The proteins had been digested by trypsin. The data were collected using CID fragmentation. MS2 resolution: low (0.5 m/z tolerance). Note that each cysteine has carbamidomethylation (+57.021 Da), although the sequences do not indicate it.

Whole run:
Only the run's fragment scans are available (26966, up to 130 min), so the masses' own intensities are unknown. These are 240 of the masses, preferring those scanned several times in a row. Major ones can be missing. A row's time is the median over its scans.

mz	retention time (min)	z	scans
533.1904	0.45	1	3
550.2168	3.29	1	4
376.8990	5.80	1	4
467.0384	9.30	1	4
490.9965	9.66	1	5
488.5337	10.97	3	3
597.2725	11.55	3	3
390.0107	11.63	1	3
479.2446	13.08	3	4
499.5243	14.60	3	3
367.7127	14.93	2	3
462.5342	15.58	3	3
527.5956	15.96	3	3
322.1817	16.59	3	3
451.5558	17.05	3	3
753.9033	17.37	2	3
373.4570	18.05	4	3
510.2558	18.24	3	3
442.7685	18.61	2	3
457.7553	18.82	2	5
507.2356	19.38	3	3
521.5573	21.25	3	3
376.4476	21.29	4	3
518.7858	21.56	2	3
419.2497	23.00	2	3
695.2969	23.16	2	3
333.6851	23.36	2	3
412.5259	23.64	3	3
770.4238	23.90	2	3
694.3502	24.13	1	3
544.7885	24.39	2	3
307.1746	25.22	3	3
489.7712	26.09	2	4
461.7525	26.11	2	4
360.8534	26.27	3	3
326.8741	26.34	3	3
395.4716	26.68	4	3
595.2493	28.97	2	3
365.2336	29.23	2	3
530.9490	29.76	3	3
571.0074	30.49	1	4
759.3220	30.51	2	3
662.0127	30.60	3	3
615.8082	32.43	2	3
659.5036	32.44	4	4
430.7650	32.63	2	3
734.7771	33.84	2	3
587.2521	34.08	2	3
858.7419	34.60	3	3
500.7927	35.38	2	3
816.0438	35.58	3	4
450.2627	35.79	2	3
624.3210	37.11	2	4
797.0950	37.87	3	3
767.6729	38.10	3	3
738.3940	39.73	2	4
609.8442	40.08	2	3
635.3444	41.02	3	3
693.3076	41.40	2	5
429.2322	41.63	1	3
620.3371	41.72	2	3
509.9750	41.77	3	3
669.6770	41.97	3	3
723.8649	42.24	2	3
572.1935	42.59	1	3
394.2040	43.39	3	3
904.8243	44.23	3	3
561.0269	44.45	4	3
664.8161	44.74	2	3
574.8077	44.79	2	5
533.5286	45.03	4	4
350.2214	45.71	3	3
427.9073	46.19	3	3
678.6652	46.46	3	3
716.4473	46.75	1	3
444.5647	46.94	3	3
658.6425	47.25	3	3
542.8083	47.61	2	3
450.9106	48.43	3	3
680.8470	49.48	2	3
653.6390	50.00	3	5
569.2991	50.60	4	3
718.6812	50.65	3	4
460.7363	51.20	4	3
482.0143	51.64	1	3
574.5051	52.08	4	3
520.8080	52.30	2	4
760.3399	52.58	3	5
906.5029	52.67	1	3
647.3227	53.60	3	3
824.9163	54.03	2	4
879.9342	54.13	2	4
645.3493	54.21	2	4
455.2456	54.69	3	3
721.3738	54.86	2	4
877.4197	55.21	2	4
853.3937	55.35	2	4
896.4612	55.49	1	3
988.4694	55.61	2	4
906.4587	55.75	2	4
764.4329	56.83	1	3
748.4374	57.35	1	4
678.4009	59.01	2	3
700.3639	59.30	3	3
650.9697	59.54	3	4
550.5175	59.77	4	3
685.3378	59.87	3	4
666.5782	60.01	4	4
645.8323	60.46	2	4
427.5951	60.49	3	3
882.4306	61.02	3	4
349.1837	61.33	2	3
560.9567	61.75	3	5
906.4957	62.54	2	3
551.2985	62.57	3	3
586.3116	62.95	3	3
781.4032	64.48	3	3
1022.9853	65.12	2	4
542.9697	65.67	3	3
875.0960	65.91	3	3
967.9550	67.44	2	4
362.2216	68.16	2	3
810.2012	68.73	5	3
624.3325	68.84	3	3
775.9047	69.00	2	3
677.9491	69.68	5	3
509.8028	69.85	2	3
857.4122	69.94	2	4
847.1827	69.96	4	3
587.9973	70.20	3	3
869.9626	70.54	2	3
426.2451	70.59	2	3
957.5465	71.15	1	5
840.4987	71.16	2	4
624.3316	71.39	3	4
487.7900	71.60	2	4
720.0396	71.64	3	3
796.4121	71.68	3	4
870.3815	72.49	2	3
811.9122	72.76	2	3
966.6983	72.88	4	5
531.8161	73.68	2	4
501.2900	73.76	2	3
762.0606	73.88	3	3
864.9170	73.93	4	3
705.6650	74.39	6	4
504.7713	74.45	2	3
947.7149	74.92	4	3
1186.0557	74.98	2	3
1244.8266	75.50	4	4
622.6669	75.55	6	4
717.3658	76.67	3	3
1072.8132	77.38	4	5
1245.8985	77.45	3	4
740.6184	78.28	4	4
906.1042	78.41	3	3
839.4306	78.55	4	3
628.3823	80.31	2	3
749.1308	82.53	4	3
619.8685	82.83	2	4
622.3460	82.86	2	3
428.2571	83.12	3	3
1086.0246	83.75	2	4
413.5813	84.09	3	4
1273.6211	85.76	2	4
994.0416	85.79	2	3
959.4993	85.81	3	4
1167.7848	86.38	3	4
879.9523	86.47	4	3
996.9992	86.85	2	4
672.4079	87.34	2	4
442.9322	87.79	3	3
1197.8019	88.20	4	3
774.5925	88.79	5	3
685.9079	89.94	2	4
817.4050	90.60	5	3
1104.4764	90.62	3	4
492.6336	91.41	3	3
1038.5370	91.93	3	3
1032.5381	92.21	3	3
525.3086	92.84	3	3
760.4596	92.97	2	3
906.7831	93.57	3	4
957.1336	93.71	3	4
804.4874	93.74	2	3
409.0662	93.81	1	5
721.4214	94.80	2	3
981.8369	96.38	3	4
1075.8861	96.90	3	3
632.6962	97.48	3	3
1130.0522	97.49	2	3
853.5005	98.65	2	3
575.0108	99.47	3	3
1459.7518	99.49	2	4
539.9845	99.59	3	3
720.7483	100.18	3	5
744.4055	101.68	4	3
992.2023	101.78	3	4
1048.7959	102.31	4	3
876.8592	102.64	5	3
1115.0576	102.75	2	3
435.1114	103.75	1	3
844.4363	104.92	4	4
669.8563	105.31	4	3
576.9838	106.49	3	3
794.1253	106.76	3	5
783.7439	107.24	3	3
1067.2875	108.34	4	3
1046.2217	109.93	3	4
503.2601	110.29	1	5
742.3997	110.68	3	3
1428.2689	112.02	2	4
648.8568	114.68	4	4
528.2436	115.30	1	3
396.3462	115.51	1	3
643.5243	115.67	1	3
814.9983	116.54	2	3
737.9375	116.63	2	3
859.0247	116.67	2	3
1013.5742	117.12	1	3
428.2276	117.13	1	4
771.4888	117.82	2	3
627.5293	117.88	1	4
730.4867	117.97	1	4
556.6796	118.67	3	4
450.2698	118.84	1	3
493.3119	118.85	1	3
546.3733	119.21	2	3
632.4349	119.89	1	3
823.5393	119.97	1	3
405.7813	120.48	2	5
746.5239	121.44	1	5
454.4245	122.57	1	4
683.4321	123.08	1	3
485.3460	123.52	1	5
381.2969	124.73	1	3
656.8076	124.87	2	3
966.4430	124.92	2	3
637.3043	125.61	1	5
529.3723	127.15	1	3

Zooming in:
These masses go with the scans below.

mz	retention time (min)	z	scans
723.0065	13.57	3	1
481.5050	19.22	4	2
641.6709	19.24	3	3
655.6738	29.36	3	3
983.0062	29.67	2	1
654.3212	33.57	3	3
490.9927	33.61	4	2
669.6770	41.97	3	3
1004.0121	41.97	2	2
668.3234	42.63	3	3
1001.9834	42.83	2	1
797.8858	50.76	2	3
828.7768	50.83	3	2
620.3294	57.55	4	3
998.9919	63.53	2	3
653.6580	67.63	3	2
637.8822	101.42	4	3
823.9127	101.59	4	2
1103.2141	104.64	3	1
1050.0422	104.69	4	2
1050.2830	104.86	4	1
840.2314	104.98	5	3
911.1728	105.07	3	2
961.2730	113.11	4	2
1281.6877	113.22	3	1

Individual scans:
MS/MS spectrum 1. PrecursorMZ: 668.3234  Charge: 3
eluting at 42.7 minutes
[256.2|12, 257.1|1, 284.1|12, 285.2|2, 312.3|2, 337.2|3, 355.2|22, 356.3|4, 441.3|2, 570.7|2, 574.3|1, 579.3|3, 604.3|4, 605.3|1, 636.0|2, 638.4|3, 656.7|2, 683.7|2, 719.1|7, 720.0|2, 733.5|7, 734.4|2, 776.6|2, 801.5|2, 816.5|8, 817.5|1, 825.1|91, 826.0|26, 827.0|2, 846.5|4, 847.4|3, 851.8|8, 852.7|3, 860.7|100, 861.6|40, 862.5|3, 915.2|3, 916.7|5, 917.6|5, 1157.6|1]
Fragment matches:
mz,ion
441.3,y3 +EHR
604.3,y4 +Y
733.5,y5 +E
719.1,y11++
776.6,y12++ +D
825.1,y13++ +P
860.7,y14++ +A
284.1,b2 +K[Acetyl]L
355.2,b3 +A
638.4,b6 +PDA
801.5,b7 +Y
1157.6,b10 +NNQ
579.3,b10++
636.0,b11++ +I
337.2,b3-H2O
256.2,a2
356.3,b3 M+1
605.3,y4 M+1
734.4,y5 M+1
Best match: K[Acetyl]LAPDAYNNQIEYEHR
Confidence: probable
Next best: [Acetyl]-KLAPDAYNNQIEYEHR, unlikely

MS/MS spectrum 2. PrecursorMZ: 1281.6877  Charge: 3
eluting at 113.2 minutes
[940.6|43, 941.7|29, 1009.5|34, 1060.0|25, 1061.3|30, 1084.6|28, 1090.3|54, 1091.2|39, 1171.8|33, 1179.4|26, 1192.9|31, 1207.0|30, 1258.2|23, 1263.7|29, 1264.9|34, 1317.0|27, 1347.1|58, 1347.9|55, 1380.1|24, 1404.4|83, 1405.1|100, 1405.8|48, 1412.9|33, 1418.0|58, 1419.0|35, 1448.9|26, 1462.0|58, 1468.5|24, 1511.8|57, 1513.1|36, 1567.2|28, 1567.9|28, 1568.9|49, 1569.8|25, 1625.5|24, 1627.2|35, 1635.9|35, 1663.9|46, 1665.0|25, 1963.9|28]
Fragment matches:
mz,ion
1084.6,y11
1412.9,y14 +SKI
940.6,y18++
1090.3,y21++ +GIE
1317.0,y26++
1418.0,y28++ +N[Deamidated]S
1567.2,y31++ +ALD
1635.9,y32++ +H
1009.5,b10
1963.9,b20
1380.1,b27++
1207.0,b24-H2O++
Best match: LGFAIAHALDN[Deamidated]SAPAVDGIEPELQSKIDVIVQALAGAK
Confidence: possible
Next best: LGFAIAHALDNSAPAVDGIEPELQ[Deamidated]SKIDVIVQALAGAK, unlikely

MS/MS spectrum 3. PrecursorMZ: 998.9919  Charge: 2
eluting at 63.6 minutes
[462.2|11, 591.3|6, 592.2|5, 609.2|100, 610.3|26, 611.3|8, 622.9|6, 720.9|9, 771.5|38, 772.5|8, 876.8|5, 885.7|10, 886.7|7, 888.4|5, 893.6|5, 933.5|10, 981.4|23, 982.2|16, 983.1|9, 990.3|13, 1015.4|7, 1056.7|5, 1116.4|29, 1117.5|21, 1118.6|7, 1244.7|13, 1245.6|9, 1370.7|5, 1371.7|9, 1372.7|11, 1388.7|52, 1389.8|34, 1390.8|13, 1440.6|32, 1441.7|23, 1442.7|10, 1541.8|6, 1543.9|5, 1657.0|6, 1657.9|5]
Fragment matches: none
Best match: unidentified

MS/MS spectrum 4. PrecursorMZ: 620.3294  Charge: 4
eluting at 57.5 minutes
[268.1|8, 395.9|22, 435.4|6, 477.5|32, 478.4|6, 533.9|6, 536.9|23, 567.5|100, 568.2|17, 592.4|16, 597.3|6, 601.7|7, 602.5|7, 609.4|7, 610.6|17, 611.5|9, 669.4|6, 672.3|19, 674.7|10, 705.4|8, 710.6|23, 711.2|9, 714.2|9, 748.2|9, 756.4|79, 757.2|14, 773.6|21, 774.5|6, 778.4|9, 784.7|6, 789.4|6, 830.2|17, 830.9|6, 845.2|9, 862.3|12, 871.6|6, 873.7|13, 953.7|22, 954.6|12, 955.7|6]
Fragment matches:
mz,ion
395.9,y7++
610.6,y11++
674.7,y12++ +K
748.2,y13++ +F
536.9,y14+++ +I
862.3,y15++ +D
672.3,y17+++ +YK
710.6,y18+++ +D
789.4,y20+++ +VH
756.4,b6
871.6,b7 +D
845.2,b14++
778.4,b20+++
Best match: IVHDYKDIFKQATEDRLTSAK
Confidence: confident

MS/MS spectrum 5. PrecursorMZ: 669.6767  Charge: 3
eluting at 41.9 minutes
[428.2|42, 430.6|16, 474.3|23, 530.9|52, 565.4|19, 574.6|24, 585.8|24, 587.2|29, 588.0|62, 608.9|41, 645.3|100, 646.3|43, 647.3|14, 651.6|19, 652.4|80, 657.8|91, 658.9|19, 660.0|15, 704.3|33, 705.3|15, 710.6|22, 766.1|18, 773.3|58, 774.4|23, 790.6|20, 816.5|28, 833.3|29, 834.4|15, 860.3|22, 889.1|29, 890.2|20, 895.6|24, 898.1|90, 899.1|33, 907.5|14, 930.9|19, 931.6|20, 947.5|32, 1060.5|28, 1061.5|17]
Fragment matches:
mz,ion
428.2,y4
645.3,y6 +GC
773.3,y7 +Q
860.3,y8 +S
947.5,y9 +S
474.3,y9++
588.0,y11++ +GK[Acetyl]
652.4,y12++ +E
766.1,y14++ +GK[Acetyl]
816.5,y15++ +T
898.1,y16++ +Y
704.3,b6
833.3,b7 +E
1060.5,b9 +GK[Acetyl]
530.9,b9++
574.6,b10++ +S
710.6,b13++ +SQG
790.6,b14++ +C
895.6,b16++ +PI
930.9,b17++ +A
565.4,b10-H2O++
608.9,b11-H2O++
646.3,y6 M+1
705.3,b6 M+1
774.4,y7 M+1
834.4,b7 M+1
1061.5,b9 M+1
Best match: VIYTGK[Acetyl]EGK[Acetyl]SSQGCPIAK
Confidence: probable

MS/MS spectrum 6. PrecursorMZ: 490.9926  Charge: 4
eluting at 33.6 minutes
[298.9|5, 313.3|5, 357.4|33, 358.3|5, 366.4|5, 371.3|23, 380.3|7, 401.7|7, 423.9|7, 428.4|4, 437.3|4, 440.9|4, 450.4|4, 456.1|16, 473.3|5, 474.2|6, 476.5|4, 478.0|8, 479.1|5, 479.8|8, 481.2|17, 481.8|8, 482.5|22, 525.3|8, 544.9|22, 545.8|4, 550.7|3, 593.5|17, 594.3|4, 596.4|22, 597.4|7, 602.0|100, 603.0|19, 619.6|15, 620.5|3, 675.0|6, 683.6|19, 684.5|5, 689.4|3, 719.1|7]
Fragment matches:
mz,ion
544.9,y8++
602.0,y9++ +N
683.6,y10++ +Y
456.1,y10+++
313.3,b3 +KLA
525.3,b5 +PD
596.4,b6 +A
437.3,b8++ +YN
597.4,b6 M+1
Best match: KLAPDAYNNQIEYEHR
Confidence: probable

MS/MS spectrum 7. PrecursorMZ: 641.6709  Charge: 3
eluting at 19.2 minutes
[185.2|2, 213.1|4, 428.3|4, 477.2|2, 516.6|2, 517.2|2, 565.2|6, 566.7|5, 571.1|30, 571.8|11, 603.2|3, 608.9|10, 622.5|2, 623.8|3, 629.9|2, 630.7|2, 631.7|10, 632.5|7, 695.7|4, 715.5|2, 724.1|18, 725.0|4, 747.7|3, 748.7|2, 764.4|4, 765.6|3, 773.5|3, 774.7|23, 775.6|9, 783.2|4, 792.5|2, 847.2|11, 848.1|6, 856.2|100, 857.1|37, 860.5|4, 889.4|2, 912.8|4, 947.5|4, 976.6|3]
Relative to scan 5, the neutral mass is about 84.02 Da lighter. The peaks in common include scan 5's y4, y8 and y9. Moved by the same mass, divided by the ion's charge: scan 5's b9 to 976.6, b17++ to 889.4, y14++ to 724.1, y15++ to 774.7, y16++ to 856.2.
Fragment matches:
mz,ion
428.3,y4
860.5,y8
947.5,y9 +S
631.7,y12++ +EGK
695.7,y13++ +K
724.1,y14++ +G
774.7,y15++ +T
856.2,y16++ +Y
571.1,y16+++
912.8,y17++ +I
608.9,y17+++
213.1,b2 +VI
477.2,b4 +YT
976.6,b9
889.4,b17++
847.2,y16-H2O++
185.2,a2
Best match: VIYTGKEGKSSQGCPIAK
Confidence: confident

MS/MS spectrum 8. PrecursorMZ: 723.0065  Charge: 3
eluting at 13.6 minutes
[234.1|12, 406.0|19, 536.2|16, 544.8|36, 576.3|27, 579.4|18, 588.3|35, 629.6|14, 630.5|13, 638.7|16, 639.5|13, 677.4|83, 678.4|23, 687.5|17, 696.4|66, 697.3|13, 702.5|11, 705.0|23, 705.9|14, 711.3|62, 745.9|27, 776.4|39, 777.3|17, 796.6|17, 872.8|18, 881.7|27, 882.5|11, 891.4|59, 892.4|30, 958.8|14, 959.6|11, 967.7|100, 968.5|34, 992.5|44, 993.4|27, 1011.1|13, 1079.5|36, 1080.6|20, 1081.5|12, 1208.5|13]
Fragment matches:
mz,ion
234.1,y2 +SK
406.0,y4 +GD
576.3,y5 +K[Acetyl]
677.4,y6 +T
776.4,y7 +V
891.4,y8 +D
992.5,y9 +T
1079.5,y10 +S
1208.5,y11 +E
544.8,b9++
588.3,b10++ +S
638.7,b11++ +T
696.4,b12++ +D
745.9,b13++ +V
796.6,b14++ +T
881.7,b15++ +K[Acetyl]
967.7,b17++ +GD
687.5,b12-H2O++
579.4,b10-H2O++ or y16-H2O+++
1011.1,b18++ or y18-H2O++
678.4,y6 M+1
777.3,y7 M+1
892.4,y8 M+1
993.4,y9 M+1
1080.6,y10 M+1
Best match: KREENTSNESTDVTK[Acetyl]GDSK
Confidence: confident

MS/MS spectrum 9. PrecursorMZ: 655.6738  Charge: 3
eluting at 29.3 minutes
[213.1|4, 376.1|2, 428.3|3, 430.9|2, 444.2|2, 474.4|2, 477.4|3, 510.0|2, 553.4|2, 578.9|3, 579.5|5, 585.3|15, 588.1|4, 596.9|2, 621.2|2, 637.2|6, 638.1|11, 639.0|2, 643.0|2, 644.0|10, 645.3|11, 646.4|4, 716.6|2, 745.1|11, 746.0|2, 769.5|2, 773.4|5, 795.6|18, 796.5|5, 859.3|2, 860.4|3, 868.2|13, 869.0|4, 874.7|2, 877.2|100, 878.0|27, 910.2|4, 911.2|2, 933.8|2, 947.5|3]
Relative to scan 5, the neutral mass is about 42.01 Da lighter. Recurring here: that scan's y4, y6, y8 and y9. Shifted by that mass, divided by the ion's charge: scan 5's b9++ to 510.0, b10++ to 553.4, b14++ to 769.5, y14++ to 745.1, y15++ to 795.6.
Fragment matches:
mz,ion
428.3,y4
645.3,y6 +GC
860.4,y8 +SQ
430.9,y8++
947.5,y9 +S
745.1,y14++
795.6,y15++ +T
877.2,y16++ +Y
585.3,y16+++
213.1,b2 +VI
477.4,b4 +YT
510.0,b9++
553.4,b10++ +S
769.5,b14++
868.2,y16-H2O++
646.4,y6 M+1
Best match: VIYTGKEGK[Acetyl]SSQGCPIAK
Confidence: possible
Next best: VIYTGK[Acetyl]EGKSSQGCPIAK, possible

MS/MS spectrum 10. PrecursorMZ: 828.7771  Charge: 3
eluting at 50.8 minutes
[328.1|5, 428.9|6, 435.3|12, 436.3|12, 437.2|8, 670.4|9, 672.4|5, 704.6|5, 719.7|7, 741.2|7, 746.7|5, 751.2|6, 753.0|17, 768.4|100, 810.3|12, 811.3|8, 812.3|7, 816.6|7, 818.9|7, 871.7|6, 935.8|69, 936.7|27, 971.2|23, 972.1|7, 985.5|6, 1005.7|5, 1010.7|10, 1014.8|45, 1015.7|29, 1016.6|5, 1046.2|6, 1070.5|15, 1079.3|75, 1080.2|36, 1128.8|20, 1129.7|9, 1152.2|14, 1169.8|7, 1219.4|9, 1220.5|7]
Fragment matches:
mz,ion
935.8,y18++
971.2,y19++ +A
1014.8,y20++ +S
1079.3,y21++ +E
1128.8,y22++ +V
753.0,y22+++
328.1,b3 +DLV
1169.8,b23++
1070.5,y21-H2O++ or y21-NH3++
Best match: DLVESAPAALKEGVSKDDAEALKK
Confidence: probable

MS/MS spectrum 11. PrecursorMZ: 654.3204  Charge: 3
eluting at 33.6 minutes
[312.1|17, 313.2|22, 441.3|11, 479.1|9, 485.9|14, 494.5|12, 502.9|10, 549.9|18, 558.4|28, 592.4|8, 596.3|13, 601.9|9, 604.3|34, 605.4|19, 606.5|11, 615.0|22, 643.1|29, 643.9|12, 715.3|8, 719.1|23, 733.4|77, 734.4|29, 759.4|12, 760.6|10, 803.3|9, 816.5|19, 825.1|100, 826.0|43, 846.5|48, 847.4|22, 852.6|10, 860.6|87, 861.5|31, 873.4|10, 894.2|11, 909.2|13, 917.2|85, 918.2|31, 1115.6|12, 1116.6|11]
Same neutral mass as scan 6, at another charge and at about the same time. The peaks in common include that scan's b3, b6 and y9++.
Fragment matches:
mz,ion
312.1,y2 +HR
441.3,y3 +E
604.3,y4 +Y
733.4,y5 +E
846.5,y6 +I
601.9,y9++ +NNQ
719.1,y11++ +AY
825.1,y13++ +PD
860.6,y14++ +A
917.2,y15++ +L
313.2,b3 +KLA
596.3,b6 +PDA
759.4,b7 +Y
873.4,b8 +N
494.5,b9++ +N
1115.6,b10 +Q
558.4,b10++
615.0,b11++ +I
894.2,b15++
715.3,y5-H2O
816.5,b14-H2O++ or y13-NH3++
734.4,y5 M+1
847.4,y6 M+1
Best match: KLAPDAYNNQIEYEHR
Confidence: confident

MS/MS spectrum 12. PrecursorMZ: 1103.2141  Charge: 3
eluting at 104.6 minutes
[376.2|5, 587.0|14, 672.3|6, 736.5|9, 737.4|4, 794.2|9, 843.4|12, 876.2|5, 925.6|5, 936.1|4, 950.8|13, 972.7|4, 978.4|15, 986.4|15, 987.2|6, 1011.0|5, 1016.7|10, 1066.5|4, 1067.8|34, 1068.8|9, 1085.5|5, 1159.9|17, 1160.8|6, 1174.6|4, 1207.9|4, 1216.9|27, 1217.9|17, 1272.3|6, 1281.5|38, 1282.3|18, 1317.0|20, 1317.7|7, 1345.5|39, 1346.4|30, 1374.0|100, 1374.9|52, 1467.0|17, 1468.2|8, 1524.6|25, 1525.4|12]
Fragment matches:
mz,ion
587.0,y11++
736.5,y14++ +EGI
794.2,y15++ +D
843.4,y16++ +V
950.8,y18++ +TL
986.4,y19++ +A
1067.8,y20++ +Y
1159.9,y22++ +LA
1216.9,y23++ +N
1281.5,y24++ +E
1317.0,y25++ +A
1345.5,y26++ +G
1374.0,y27++ +G
1467.0,y28++ +W
978.4,y28+++
1524.6,y29++ +D
1016.7,y29+++
376.2,b3 +LFD
876.2,b8
1174.6,b11 +NLA
1272.3,y24-H2O++
1085.5,b10-H2O
Best match: LFDWGGAENLAYATLVDEGIPVRLSGEDSGR
Confidence: confident

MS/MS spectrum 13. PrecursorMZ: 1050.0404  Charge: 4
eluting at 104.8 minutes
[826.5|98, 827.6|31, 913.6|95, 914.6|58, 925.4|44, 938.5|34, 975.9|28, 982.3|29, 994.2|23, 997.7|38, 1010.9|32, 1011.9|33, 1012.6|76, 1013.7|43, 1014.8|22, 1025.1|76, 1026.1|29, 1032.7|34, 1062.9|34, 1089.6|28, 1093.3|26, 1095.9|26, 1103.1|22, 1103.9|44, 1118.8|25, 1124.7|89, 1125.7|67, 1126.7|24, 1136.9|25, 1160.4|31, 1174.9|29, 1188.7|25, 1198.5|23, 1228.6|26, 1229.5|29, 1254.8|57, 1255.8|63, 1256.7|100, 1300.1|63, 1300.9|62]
Fragment matches:
mz,ion
826.5,y8
913.6,y9 +S
1012.6,y10 +V
1125.7,y11 +I
1254.8,y12 +E
1103.1,y21++
1228.6,y23++ +HL
925.4,b8
1032.7,b19++
1124.7,b21++ +LA
1198.5,b22++ +F
1095.9,b30+++
827.6,y8 M+1
914.6,y9 M+1
1013.7,y10 M+1
1126.7,y11 M+1
Best match: YHMGFSSDFQTDGGLVHLALAFNPSHLEIVSPVVIGSVR
Confidence: probable

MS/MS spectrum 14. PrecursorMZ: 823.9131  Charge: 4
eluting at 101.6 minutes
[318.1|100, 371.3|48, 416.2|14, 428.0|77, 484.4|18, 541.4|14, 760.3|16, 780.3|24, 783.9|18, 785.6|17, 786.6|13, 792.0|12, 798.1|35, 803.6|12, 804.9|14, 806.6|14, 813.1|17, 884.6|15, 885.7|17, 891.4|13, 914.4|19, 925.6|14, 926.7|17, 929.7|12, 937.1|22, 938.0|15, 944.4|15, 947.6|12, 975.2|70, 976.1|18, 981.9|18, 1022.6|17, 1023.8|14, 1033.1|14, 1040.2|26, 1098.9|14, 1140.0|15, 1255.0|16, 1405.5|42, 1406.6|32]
Fragment matches:
mz,ion
371.3,y3 +PVR
484.4,y4 +I
541.4,y5 +G
785.6,y7 +DE
884.6,y8 +V
1098.9,y10 +TL
944.4,y18++
1255.0,b24++
1405.5,b27++ +DEG
Best match: QAMAAGEKLFDWGGAENLAYATLVDEGIPVR
Confidence: possible

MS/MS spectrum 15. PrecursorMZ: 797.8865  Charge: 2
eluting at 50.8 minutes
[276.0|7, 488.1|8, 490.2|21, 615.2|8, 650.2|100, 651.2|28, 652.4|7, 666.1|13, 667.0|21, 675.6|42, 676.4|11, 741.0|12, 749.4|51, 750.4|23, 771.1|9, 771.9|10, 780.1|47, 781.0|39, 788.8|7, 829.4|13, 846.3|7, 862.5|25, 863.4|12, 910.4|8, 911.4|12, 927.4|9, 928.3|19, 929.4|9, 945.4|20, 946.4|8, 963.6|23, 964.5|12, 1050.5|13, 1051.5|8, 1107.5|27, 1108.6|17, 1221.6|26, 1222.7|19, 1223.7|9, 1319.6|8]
Fragment matches:
mz,ion
276.0,y2 +TR
490.2,y4 +TL
650.2,y5 +C
749.4,y6 +V
862.5,y7 +L
963.6,y8 +T
1050.5,y9 +S
1107.5,y10 +G
1221.6,y11 +N
675.6,y12++ +Q
741.0,y13++ +M
488.1,b4
846.3,b8
945.4,b9 +V
1319.6,b12 +CTL
615.2,b6-NH3
829.4,b8-NH3
927.4,b9-H2O
928.3,b9-NH3
788.8,parent-H2O++
651.2,y5 M+1
750.4,y6 M+1
863.4,y7 M+1
929.4,b9-NH3 M+1
964.5,y8 M+1
1051.5,y9 M+1
1108.6,y10 M+1
1222.7,y11 M+1
Best match: NMQNGSTLVCTLTR
Confidence: confident

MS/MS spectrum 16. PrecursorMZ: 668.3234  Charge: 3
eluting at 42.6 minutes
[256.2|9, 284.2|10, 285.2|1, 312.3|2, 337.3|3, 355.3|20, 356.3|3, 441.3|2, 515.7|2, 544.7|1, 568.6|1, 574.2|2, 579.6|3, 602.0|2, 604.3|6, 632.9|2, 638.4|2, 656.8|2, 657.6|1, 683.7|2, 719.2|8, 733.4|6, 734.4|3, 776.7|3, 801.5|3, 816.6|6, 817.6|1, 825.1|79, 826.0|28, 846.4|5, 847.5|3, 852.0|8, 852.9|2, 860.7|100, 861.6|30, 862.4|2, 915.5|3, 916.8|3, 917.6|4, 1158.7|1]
Same precursor as scan 1 and at about the same time. Shared peaks include that scan's b10++, y3, y4, y5, y11++, y12++, y13++ and y14++.
Fragment matches:
mz,ion
312.3,y2 +HR
441.3,y3 +E
604.3,y4 +Y
733.4,y5 +E
602.0,y9++
719.2,y11++ +AY
776.7,y12++ +D
825.1,y13++ +P
860.7,y14++ +A
355.3,b3 +K[Acetyl]LA
638.4,b6 +PDA
801.5,b7 +Y
915.5,b8 +N
579.6,b10++ +NQ
337.3,b3-H2O
256.2,a2
284.2,b2 or b5++
356.3,b3 M+1
734.4,y5 M+1
Best match: K[Acetyl]LAPDAYNNQIEYEHR
Confidence: probable
Next best: [Acetyl]-KLAPDAYNNQIEYEHR, unlikely

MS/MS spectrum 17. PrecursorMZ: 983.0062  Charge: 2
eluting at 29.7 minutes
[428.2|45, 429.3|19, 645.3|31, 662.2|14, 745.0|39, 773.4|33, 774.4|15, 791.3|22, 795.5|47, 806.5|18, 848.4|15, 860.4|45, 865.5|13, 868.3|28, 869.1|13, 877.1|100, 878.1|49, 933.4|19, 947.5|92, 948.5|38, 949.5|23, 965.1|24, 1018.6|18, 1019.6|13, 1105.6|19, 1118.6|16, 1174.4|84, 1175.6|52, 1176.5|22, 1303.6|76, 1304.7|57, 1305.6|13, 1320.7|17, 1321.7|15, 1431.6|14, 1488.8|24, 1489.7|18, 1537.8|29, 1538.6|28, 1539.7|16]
Compared with scan 5, the neutral mass is about 42.01 Da lighter. The peaks in common include that scan's y4, y6, y8 and y9. Moved by the same mass, divided by the ion's charge: that scan's b6 to 662.2, b7 to 791.3, b9 to 1018.6, y14++ to 745.0, y15++ to 795.5.
Fragment matches:
mz,ion
428.2,y4
645.3,y6 +GC
860.4,y8 +SQ
947.5,y9 +S
1174.4,y11 +GK[Acetyl]
1303.6,y12 +E
1431.6,y13 +K
1488.8,y14 +G
745.0,y14++
795.5,y15++ +T
877.1,y16++ +Y
933.4,y17++ +I
662.2,b6
791.3,b7 +E
848.4,b8 +G
1018.6,b9 +K[Acetyl]
1105.6,b10 +S
1320.7,b12 +SQ
1537.8,b14 +GC
773.4,y7 or b7-H2O
948.5,y9 M+1
1019.6,b9 M+1
1175.6,y11 M+1
1304.7,y12 M+1
1321.7,b12 M+1
1489.7,y14 M+1
1538.6,b14 M+1
Best match: VIYTGKEGK[Acetyl]SSQGCPIAK
Confidence: confident

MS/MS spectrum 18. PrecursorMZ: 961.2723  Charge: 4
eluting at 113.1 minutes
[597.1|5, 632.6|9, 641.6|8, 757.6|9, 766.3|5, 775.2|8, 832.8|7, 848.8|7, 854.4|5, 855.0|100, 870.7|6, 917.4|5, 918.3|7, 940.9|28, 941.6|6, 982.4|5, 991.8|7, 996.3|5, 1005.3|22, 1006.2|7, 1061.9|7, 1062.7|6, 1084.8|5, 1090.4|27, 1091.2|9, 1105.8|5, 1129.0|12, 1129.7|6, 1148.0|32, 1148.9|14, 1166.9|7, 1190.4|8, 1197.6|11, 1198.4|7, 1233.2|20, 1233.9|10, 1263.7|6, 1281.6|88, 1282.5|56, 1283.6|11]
Fragment matches:
mz,ion
757.6,y8
870.7,y9 +I
940.9,y18++
1005.3,y19++ +E
1061.9,y20++ +I
1090.4,y21++ +G
1148.0,y22++ +D
1233.2,y24++ +AV
1281.6,b13
641.6,b13++
917.4,b19++
1129.0,b33+++
1263.7,b13-H2O
1197.6,y12 or y23++
1282.5,b13 M+1
Best match: LGFAIAHALDNSAPAVDGIEPELQSKIDVIVQALAGAK
Confidence: probable

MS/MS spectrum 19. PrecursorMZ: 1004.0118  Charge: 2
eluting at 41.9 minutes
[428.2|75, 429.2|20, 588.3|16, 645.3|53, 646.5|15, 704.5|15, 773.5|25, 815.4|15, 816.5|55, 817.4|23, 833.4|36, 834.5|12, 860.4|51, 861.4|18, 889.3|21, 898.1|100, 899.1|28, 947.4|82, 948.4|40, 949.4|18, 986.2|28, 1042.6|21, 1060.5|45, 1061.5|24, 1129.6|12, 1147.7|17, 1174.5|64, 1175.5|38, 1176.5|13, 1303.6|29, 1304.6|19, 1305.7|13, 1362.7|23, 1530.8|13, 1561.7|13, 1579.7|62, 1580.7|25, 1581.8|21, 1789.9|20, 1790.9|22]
The same neutral mass as scan 5, at another charge and at about the same time. Recurring here: scan 5's b9, y4, y6, y7, y8, y9, y15++ and y16++.
Fragment matches:
mz,ion
428.2,y4
588.3,y5 +C
645.3,y6 +G
773.5,y7 +Q
860.4,y8 +S
947.4,y9 +S
1174.5,y11 +GK[Acetyl]
1303.6,y12 +E
1530.8,y14 +GK[Acetyl]
816.5,y15++ +T
898.1,y16++ +Y
704.5,b6
833.4,b7 +E
1060.5,b9 +GK[Acetyl]
1147.7,b10 +S
1362.7,b12 +SQ
1579.7,b14 +GC
1789.9,b16 +PI
815.4,b7-H2O
1042.6,b9-H2O
1129.6,b10-H2O
1561.7,b14-H2O
429.2,y4 M+1
646.5,y6 M+1
834.5,b7 M+1
861.4,y8 M+1
948.4,y9 M+1
1061.5,b9 M+1
1175.5,y11 M+1
1304.6,y12 M+1
1580.7,b14 M+1
1790.9,b16 M+1
Best match: VIYTGK[Acetyl]EGK[Acetyl]SSQGCPIAK
Confidence: probable

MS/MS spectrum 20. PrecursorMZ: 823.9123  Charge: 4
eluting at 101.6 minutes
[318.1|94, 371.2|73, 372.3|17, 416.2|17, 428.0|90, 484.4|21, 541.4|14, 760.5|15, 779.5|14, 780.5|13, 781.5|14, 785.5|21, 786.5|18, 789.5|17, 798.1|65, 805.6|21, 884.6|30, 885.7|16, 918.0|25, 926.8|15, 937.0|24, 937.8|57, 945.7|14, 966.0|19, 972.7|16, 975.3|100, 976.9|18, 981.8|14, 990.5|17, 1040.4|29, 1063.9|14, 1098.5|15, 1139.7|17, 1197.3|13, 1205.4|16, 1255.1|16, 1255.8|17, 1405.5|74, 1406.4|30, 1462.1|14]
Fragment matches:
mz,ion
371.2,y3 +PVR
484.4,y4 +I
541.4,y5 +G
785.5,y7 +DE
884.6,y8 +V
1197.3,y22++
945.7,b18++
1205.4,b23++
1255.1,b24++ +V
1405.5,b27++ +DEG
1462.1,b28++ +I
1139.7,b22-H2O++
1098.5,b21++ or y10
372.3,y3 M+1
885.7,y8 M+1
Best match: QAMAAGEKLFDWGGAENLAYATLVDEGIPVR
Confidence: probable

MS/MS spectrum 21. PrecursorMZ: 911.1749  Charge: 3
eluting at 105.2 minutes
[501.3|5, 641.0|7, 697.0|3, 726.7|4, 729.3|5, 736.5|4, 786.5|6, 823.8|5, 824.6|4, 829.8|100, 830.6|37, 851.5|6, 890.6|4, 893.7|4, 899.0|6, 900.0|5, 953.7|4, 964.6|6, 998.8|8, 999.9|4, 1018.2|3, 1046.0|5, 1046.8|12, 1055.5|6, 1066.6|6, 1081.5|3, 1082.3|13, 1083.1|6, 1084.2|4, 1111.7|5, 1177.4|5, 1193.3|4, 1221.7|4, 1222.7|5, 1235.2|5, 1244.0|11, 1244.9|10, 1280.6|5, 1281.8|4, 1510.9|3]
Fragment matches:
mz,ion
736.5,y6
851.5,y7 +D
964.6,y8 +L
1221.7,y10 +EK
726.7,y12++ +MV
953.7,b8
1066.6,b9 +L
1280.6,b11 +VD
641.0,b11++
1510.9,b13 +MV
998.8,b17++
1244.0,b21++
829.8,b21+++
1281.8,b11 M+1
Best match: MVVRQPLELVDMVEKLDLYITVK
Confidence: confident

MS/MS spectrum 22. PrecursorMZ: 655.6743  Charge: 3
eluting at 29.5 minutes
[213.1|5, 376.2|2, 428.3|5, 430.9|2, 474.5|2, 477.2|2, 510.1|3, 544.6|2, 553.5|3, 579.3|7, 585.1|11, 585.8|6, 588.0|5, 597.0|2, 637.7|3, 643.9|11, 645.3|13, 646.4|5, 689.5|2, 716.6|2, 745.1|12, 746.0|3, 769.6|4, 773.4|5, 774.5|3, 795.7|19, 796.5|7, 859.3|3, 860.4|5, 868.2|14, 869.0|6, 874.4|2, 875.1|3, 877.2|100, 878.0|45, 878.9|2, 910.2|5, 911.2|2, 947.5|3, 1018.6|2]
Same neutral mass as scan 17, in a different charge state and at about the same time. Recurring here: that scan's b9, y4, y6, y8, y9, y14++, y15++ and y16++.
Fragment matches:
mz,ion
428.3,y4
645.3,y6 +GC
860.4,y8 +SQ
947.5,y9 +S
474.5,y9++
745.1,y14++
795.7,y15++ +T
877.2,y16++ +Y
585.1,y16+++
213.1,b2 +VI
376.2,b3 +Y
477.2,b4 +T
1018.6,b9
553.5,b10++ +S
689.5,b13++ +SQG
874.4,b16++ +CPI
910.2,b17++ +A
643.9,y12-NH3++
868.2,y16-H2O++ or y16-NH3++
646.4,y6 M+1
Best match: VIYTGKEGK[Acetyl]SSQGCPIAK
Confidence: likely
Next best: VIYTGK[Acetyl]EGKSSQGCPIAK, unlikely

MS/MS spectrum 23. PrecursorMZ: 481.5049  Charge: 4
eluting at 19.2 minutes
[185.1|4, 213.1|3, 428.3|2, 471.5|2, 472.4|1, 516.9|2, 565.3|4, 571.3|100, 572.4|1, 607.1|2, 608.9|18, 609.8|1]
Fragment matches:
mz,ion
516.9,y15+++
608.9,y17+++ +IY
213.1,b2 +VI
185.1,a2
571.3,y16+++ or y5-NH3
Best match: VIYTGKEGKSSQGCPIAK
Confidence: possible

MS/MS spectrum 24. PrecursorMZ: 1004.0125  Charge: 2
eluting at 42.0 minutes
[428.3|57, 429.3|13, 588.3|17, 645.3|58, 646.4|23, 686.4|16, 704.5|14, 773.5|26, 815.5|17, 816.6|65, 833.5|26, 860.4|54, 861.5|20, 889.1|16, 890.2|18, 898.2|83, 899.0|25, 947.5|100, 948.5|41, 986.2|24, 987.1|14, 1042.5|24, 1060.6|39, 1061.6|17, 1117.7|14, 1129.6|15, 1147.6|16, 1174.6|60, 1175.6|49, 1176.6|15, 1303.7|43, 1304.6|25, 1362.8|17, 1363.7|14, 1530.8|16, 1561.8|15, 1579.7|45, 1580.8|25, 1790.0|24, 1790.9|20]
The same precursor as scan 19 and at about the same time. Shared peaks include scan 19's y7, y8, y9, y11, y12, y14, y15++ and y16++.
Fragment matches:
mz,ion
428.3,y4
588.3,y5 +C
645.3,y6 +G
773.5,y7 +Q
860.4,y8 +S
947.5,y9 +S
1117.7,y10 +K[Acetyl]
1174.6,y11 +G
1303.7,y12 +E
1530.8,y14 +GK[Acetyl]
816.6,y15++ +T
898.2,y16++ +Y
704.5,b6
833.5,b7 +E
1060.6,b9 +GK[Acetyl]
1147.6,b10 +S
1362.8,b12 +SQ
1579.7,b14 +GC
1790.0,b16 +PI
889.1,y16-H2O++
686.4,b6-H2O
815.5,b7-H2O
1042.5,b9-H2O
1129.6,b10-H2O
1561.8,b14-H2O
429.3,y4 M+1
646.4,y6 M+1
861.5,y8 M+1
948.5,y9 M+1
1061.6,b9 M+1
1175.6,y11 M+1
1304.6,y12 M+1
1363.7,b12 M+1
1580.8,b14 M+1
1790.9,b16 M+1
Best match: VIYTGK[Acetyl]EGK[Acetyl]SSQGCPIAK
Confidence: probable

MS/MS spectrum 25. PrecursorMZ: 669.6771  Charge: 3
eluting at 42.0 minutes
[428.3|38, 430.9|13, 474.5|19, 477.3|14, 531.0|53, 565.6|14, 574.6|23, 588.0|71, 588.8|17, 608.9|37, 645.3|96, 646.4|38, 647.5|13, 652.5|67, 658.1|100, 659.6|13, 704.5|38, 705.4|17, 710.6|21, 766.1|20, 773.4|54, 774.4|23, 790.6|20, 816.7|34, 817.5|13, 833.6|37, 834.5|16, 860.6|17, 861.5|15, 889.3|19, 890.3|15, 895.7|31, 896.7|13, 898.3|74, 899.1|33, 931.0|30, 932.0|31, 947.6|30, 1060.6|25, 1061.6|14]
The same neutral mass as scan 19, at another charge and at about the same time. Shared peaks include scan 19's b9, y4, y6, y7, y8, y9, y15++ and y16++.
Fragment matches:
mz,ion
428.3,y4
645.3,y6 +GC
773.4,y7 +Q
860.6,y8 +S
430.9,y8++
947.6,y9 +S
474.5,y9++
588.0,y11++ +GK[Acetyl]
652.5,y12++ +E
766.1,y14++ +GK[Acetyl]
816.7,y15++ +T
898.3,y16++ +Y
477.3,b4
704.5,b6 +GK[Acetyl]
833.6,b7 +E
1060.6,b9 +GK[Acetyl]
531.0,b9++
574.6,b10++ +S
710.6,b13++ +SQG
790.6,b14++ +C
895.7,b16++ +PI
931.0,b17++ +A
646.4,y6 M+1
705.4,b6 M+1
774.4,y7 M+1
834.5,b7 M+1
1061.6,b9 M+1
Best match: VIYTGK[Acetyl]EGK[Acetyl]SSQGCPIAK
Confidence: probable

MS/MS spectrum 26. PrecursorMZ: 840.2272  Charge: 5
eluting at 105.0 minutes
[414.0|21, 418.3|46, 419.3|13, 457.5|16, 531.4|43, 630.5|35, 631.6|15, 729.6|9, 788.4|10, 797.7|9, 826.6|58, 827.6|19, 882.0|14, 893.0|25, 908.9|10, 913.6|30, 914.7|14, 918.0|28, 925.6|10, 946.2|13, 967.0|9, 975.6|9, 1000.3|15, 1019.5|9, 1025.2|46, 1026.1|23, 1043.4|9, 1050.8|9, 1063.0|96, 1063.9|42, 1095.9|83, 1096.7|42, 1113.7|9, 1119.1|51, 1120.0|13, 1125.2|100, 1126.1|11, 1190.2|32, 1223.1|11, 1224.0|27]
The same neutral mass as scan 13, in a different charge state and at about the same time. The peaks in common include that scan's b30+++, y8 and y9.
Fragment matches:
mz,ion
418.3,y4
531.4,y5 +I
630.5,y6 +V
729.6,y7 +V
826.6,y8 +P
414.0,y8++
913.6,y9 +S
457.5,y9++
975.6,y18++
1000.3,y29+++
1025.2,b28+++
1095.9,b30+++ +IV
1190.2,b33+++ +SPV
1223.1,b34+++ +V
419.3,y4 M+1
631.6,y6 M+1
827.6,y8 M+1
914.7,y9 M+1
Best match: YHMGFSSDFQTDGGLVHLALAFNPSHLEIVSPVVIGSVR
Confidence: probable

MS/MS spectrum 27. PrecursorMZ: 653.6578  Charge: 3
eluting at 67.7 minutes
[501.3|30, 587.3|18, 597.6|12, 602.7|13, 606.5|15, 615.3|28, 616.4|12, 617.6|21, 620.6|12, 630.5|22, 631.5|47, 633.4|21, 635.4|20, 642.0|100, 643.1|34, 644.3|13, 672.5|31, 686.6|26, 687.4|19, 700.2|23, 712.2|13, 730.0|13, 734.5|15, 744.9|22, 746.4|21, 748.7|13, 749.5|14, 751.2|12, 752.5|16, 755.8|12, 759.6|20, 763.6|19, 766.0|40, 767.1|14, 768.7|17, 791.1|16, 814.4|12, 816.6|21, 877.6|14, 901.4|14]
Fragment matches:
mz,ion
501.3,y4
615.3,y5 +N
901.4,y8 +SQA
630.5,y11++ +NML
587.3,b6
672.5,b13++
730.0,b14++ +N
814.4,y7 or b8
616.4,y5 M+1
Best match: AASEEVINMLSQANPQTR
Confidence: probable

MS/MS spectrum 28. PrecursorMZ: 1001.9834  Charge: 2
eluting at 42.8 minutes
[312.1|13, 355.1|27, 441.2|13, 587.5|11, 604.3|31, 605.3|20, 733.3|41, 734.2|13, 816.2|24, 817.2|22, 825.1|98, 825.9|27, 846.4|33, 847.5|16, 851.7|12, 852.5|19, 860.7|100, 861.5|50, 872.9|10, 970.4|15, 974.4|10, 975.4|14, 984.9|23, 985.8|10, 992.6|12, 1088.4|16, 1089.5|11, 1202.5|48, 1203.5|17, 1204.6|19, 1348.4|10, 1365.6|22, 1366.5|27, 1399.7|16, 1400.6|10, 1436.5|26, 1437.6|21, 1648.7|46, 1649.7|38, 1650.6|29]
Same neutral mass as scan 1, in a different charge state and at about the same time. The peaks in common include that scan's b3, y3, y4, y5, y13++ and y14++.
Fragment matches:
mz,ion
312.1,y2 +HR
441.2,y3 +E
604.3,y4 +Y
733.3,y5 +E
846.4,y6 +I
974.4,y7 +Q
1088.4,y8 +N
1202.5,y9 +N
1365.6,y10 +Y
1436.5,y11 +A
1648.7,y13 +PD
825.1,y13++
860.7,y14++ +A
355.1,b3 +K[Acetyl]LA
1399.7,b12
734.2,y5 M+1
847.5,y6 M+1
1089.5,y8 M+1
1203.5,y9 M+1
1400.6,b12 M+1
1437.6,y11 M+1
1649.7,y13 M+1
Best match: K[Acetyl]LAPDAYNNQIEYEHR
Confidence: likely
Next best: [Acetyl]-KLAPDAYNNQIEYEHR, unlikely

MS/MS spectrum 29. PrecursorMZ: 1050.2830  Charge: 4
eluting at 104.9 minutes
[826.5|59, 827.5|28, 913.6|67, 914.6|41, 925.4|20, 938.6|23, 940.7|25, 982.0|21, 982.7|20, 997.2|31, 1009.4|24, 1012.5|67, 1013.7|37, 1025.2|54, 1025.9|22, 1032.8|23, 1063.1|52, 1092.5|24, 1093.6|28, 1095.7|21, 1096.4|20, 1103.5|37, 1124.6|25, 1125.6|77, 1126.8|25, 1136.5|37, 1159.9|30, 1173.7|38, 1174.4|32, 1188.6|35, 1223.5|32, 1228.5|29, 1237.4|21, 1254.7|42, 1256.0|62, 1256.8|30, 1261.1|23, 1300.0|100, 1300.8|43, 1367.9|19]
Fragment matches:
mz,ion
826.5,y8
913.6,y9 +S
1012.5,y10 +V
1125.6,y11 +I
1254.7,y12 +E
1367.9,y13 +L
1103.5,y21++
1159.9,y22++ +L
1228.5,y23++ +H
1256.0,y36+++
1300.0,y37+++ +M
925.4,b8
940.7,b17++
997.2,b18++ +L
1032.8,b19++ +A
982.0,b27+++
1095.7,b30+++ +EIV
1124.6,b21++ or b31+++
827.5,y8 M+1
914.6,y9 M+1
1013.7,y10 M+1
1126.8,y11 M+1
Best match: YHMGFSSDFQTDGGLVHLALAFNPSHLEIVSPVVIGSVR via the M+1 peak
Confidence: likely
Next best: YHMGFSSDFQTDGGLVHLALAFN[Deamidated]PSHLEIVSPVVIGSVR, unlikely

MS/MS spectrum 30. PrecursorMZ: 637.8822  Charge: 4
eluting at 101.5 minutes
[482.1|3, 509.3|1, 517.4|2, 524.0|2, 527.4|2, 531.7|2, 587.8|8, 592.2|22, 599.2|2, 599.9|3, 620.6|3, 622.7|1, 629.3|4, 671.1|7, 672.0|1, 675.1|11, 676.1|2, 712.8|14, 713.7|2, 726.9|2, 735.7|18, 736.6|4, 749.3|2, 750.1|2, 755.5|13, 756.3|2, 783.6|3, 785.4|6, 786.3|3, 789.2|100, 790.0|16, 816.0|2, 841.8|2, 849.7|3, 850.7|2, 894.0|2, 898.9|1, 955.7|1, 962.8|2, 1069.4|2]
Fragment matches:
mz,ion
517.4,y5
671.1,y13++
735.7,y14++ +E
675.1,y19+++
712.8,y20+++ +L
755.5,y21+++ +Q
789.2,y22+++ +T
849.7,b8-H2O
962.8,b9-H2O
850.7,b8-H2O M+1
Best match: AITQLILNLVEGSPIKLIDGGKQK
Confidence: probable

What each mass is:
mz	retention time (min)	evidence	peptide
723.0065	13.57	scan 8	KREENTSNESTDVTK[Acetyl]GDSK
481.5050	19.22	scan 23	VIYTGKEGKSSQGCPIAK (uncertain)
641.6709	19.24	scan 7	VIYTGKEGKSSQGCPIAK
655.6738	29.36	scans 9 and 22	VIYTGKEGK[Acetyl]SSQGCPIAK (site uncertain)
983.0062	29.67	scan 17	VIYTGKEGK[Acetyl]SSQGCPIAK
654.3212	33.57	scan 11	KLAPDAYNNQIEYEHR
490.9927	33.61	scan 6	KLAPDAYNNQIEYEHR
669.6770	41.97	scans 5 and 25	VIYTGK[Acetyl]EGK[Acetyl]SSQGCPIAK
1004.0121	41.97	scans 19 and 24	VIYTGK[Acetyl]EGK[Acetyl]SSQGCPIAK
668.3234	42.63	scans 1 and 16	K[Acetyl]LAPDAYNNQIEYEHR (site uncertain)
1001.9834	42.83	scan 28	K[Acetyl]LAPDAYNNQIEYEHR (site uncertain)
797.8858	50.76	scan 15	NMQNGSTLVCTLTR
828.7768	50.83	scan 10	DLVESAPAALKEGVSKDDAEALKK
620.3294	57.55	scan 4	IVHDYKDIFKQATEDRLTSAK
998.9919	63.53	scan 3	unknown
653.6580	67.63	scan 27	AASEEVINMLSQANPQTR
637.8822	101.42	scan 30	AITQLILNLVEGSPIKLIDGGKQK
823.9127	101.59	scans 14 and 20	QAMAAGEKLFDWGGAENLAYATLVDEGIPVR
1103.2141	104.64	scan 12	LFDWGGAENLAYATLVDEGIPVRLSGEDSGR
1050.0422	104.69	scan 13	YHMGFSSDFQTDGGLVHLALAFNPSHLEIVSPVVIGSVR
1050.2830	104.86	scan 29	YHMGFSSDFQTDGGLVHLALAFNPSHLEIVSPVVIGSVR via the M+1 peak (uncertain)
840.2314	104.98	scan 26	YHMGFSSDFQTDGGLVHLALAFNPSHLEIVSPVVIGSVR
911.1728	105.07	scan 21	MVVRQPLELVDMVEKLDLYITVK
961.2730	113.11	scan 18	LGFAIAHALDNSAPAVDGIEPELQSKIDVIVQALAGAK
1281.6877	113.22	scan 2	LGFAIAHALDN[Deamidated]SAPAVDGIEPELQSKIDVIVQALAGAK (uncertain)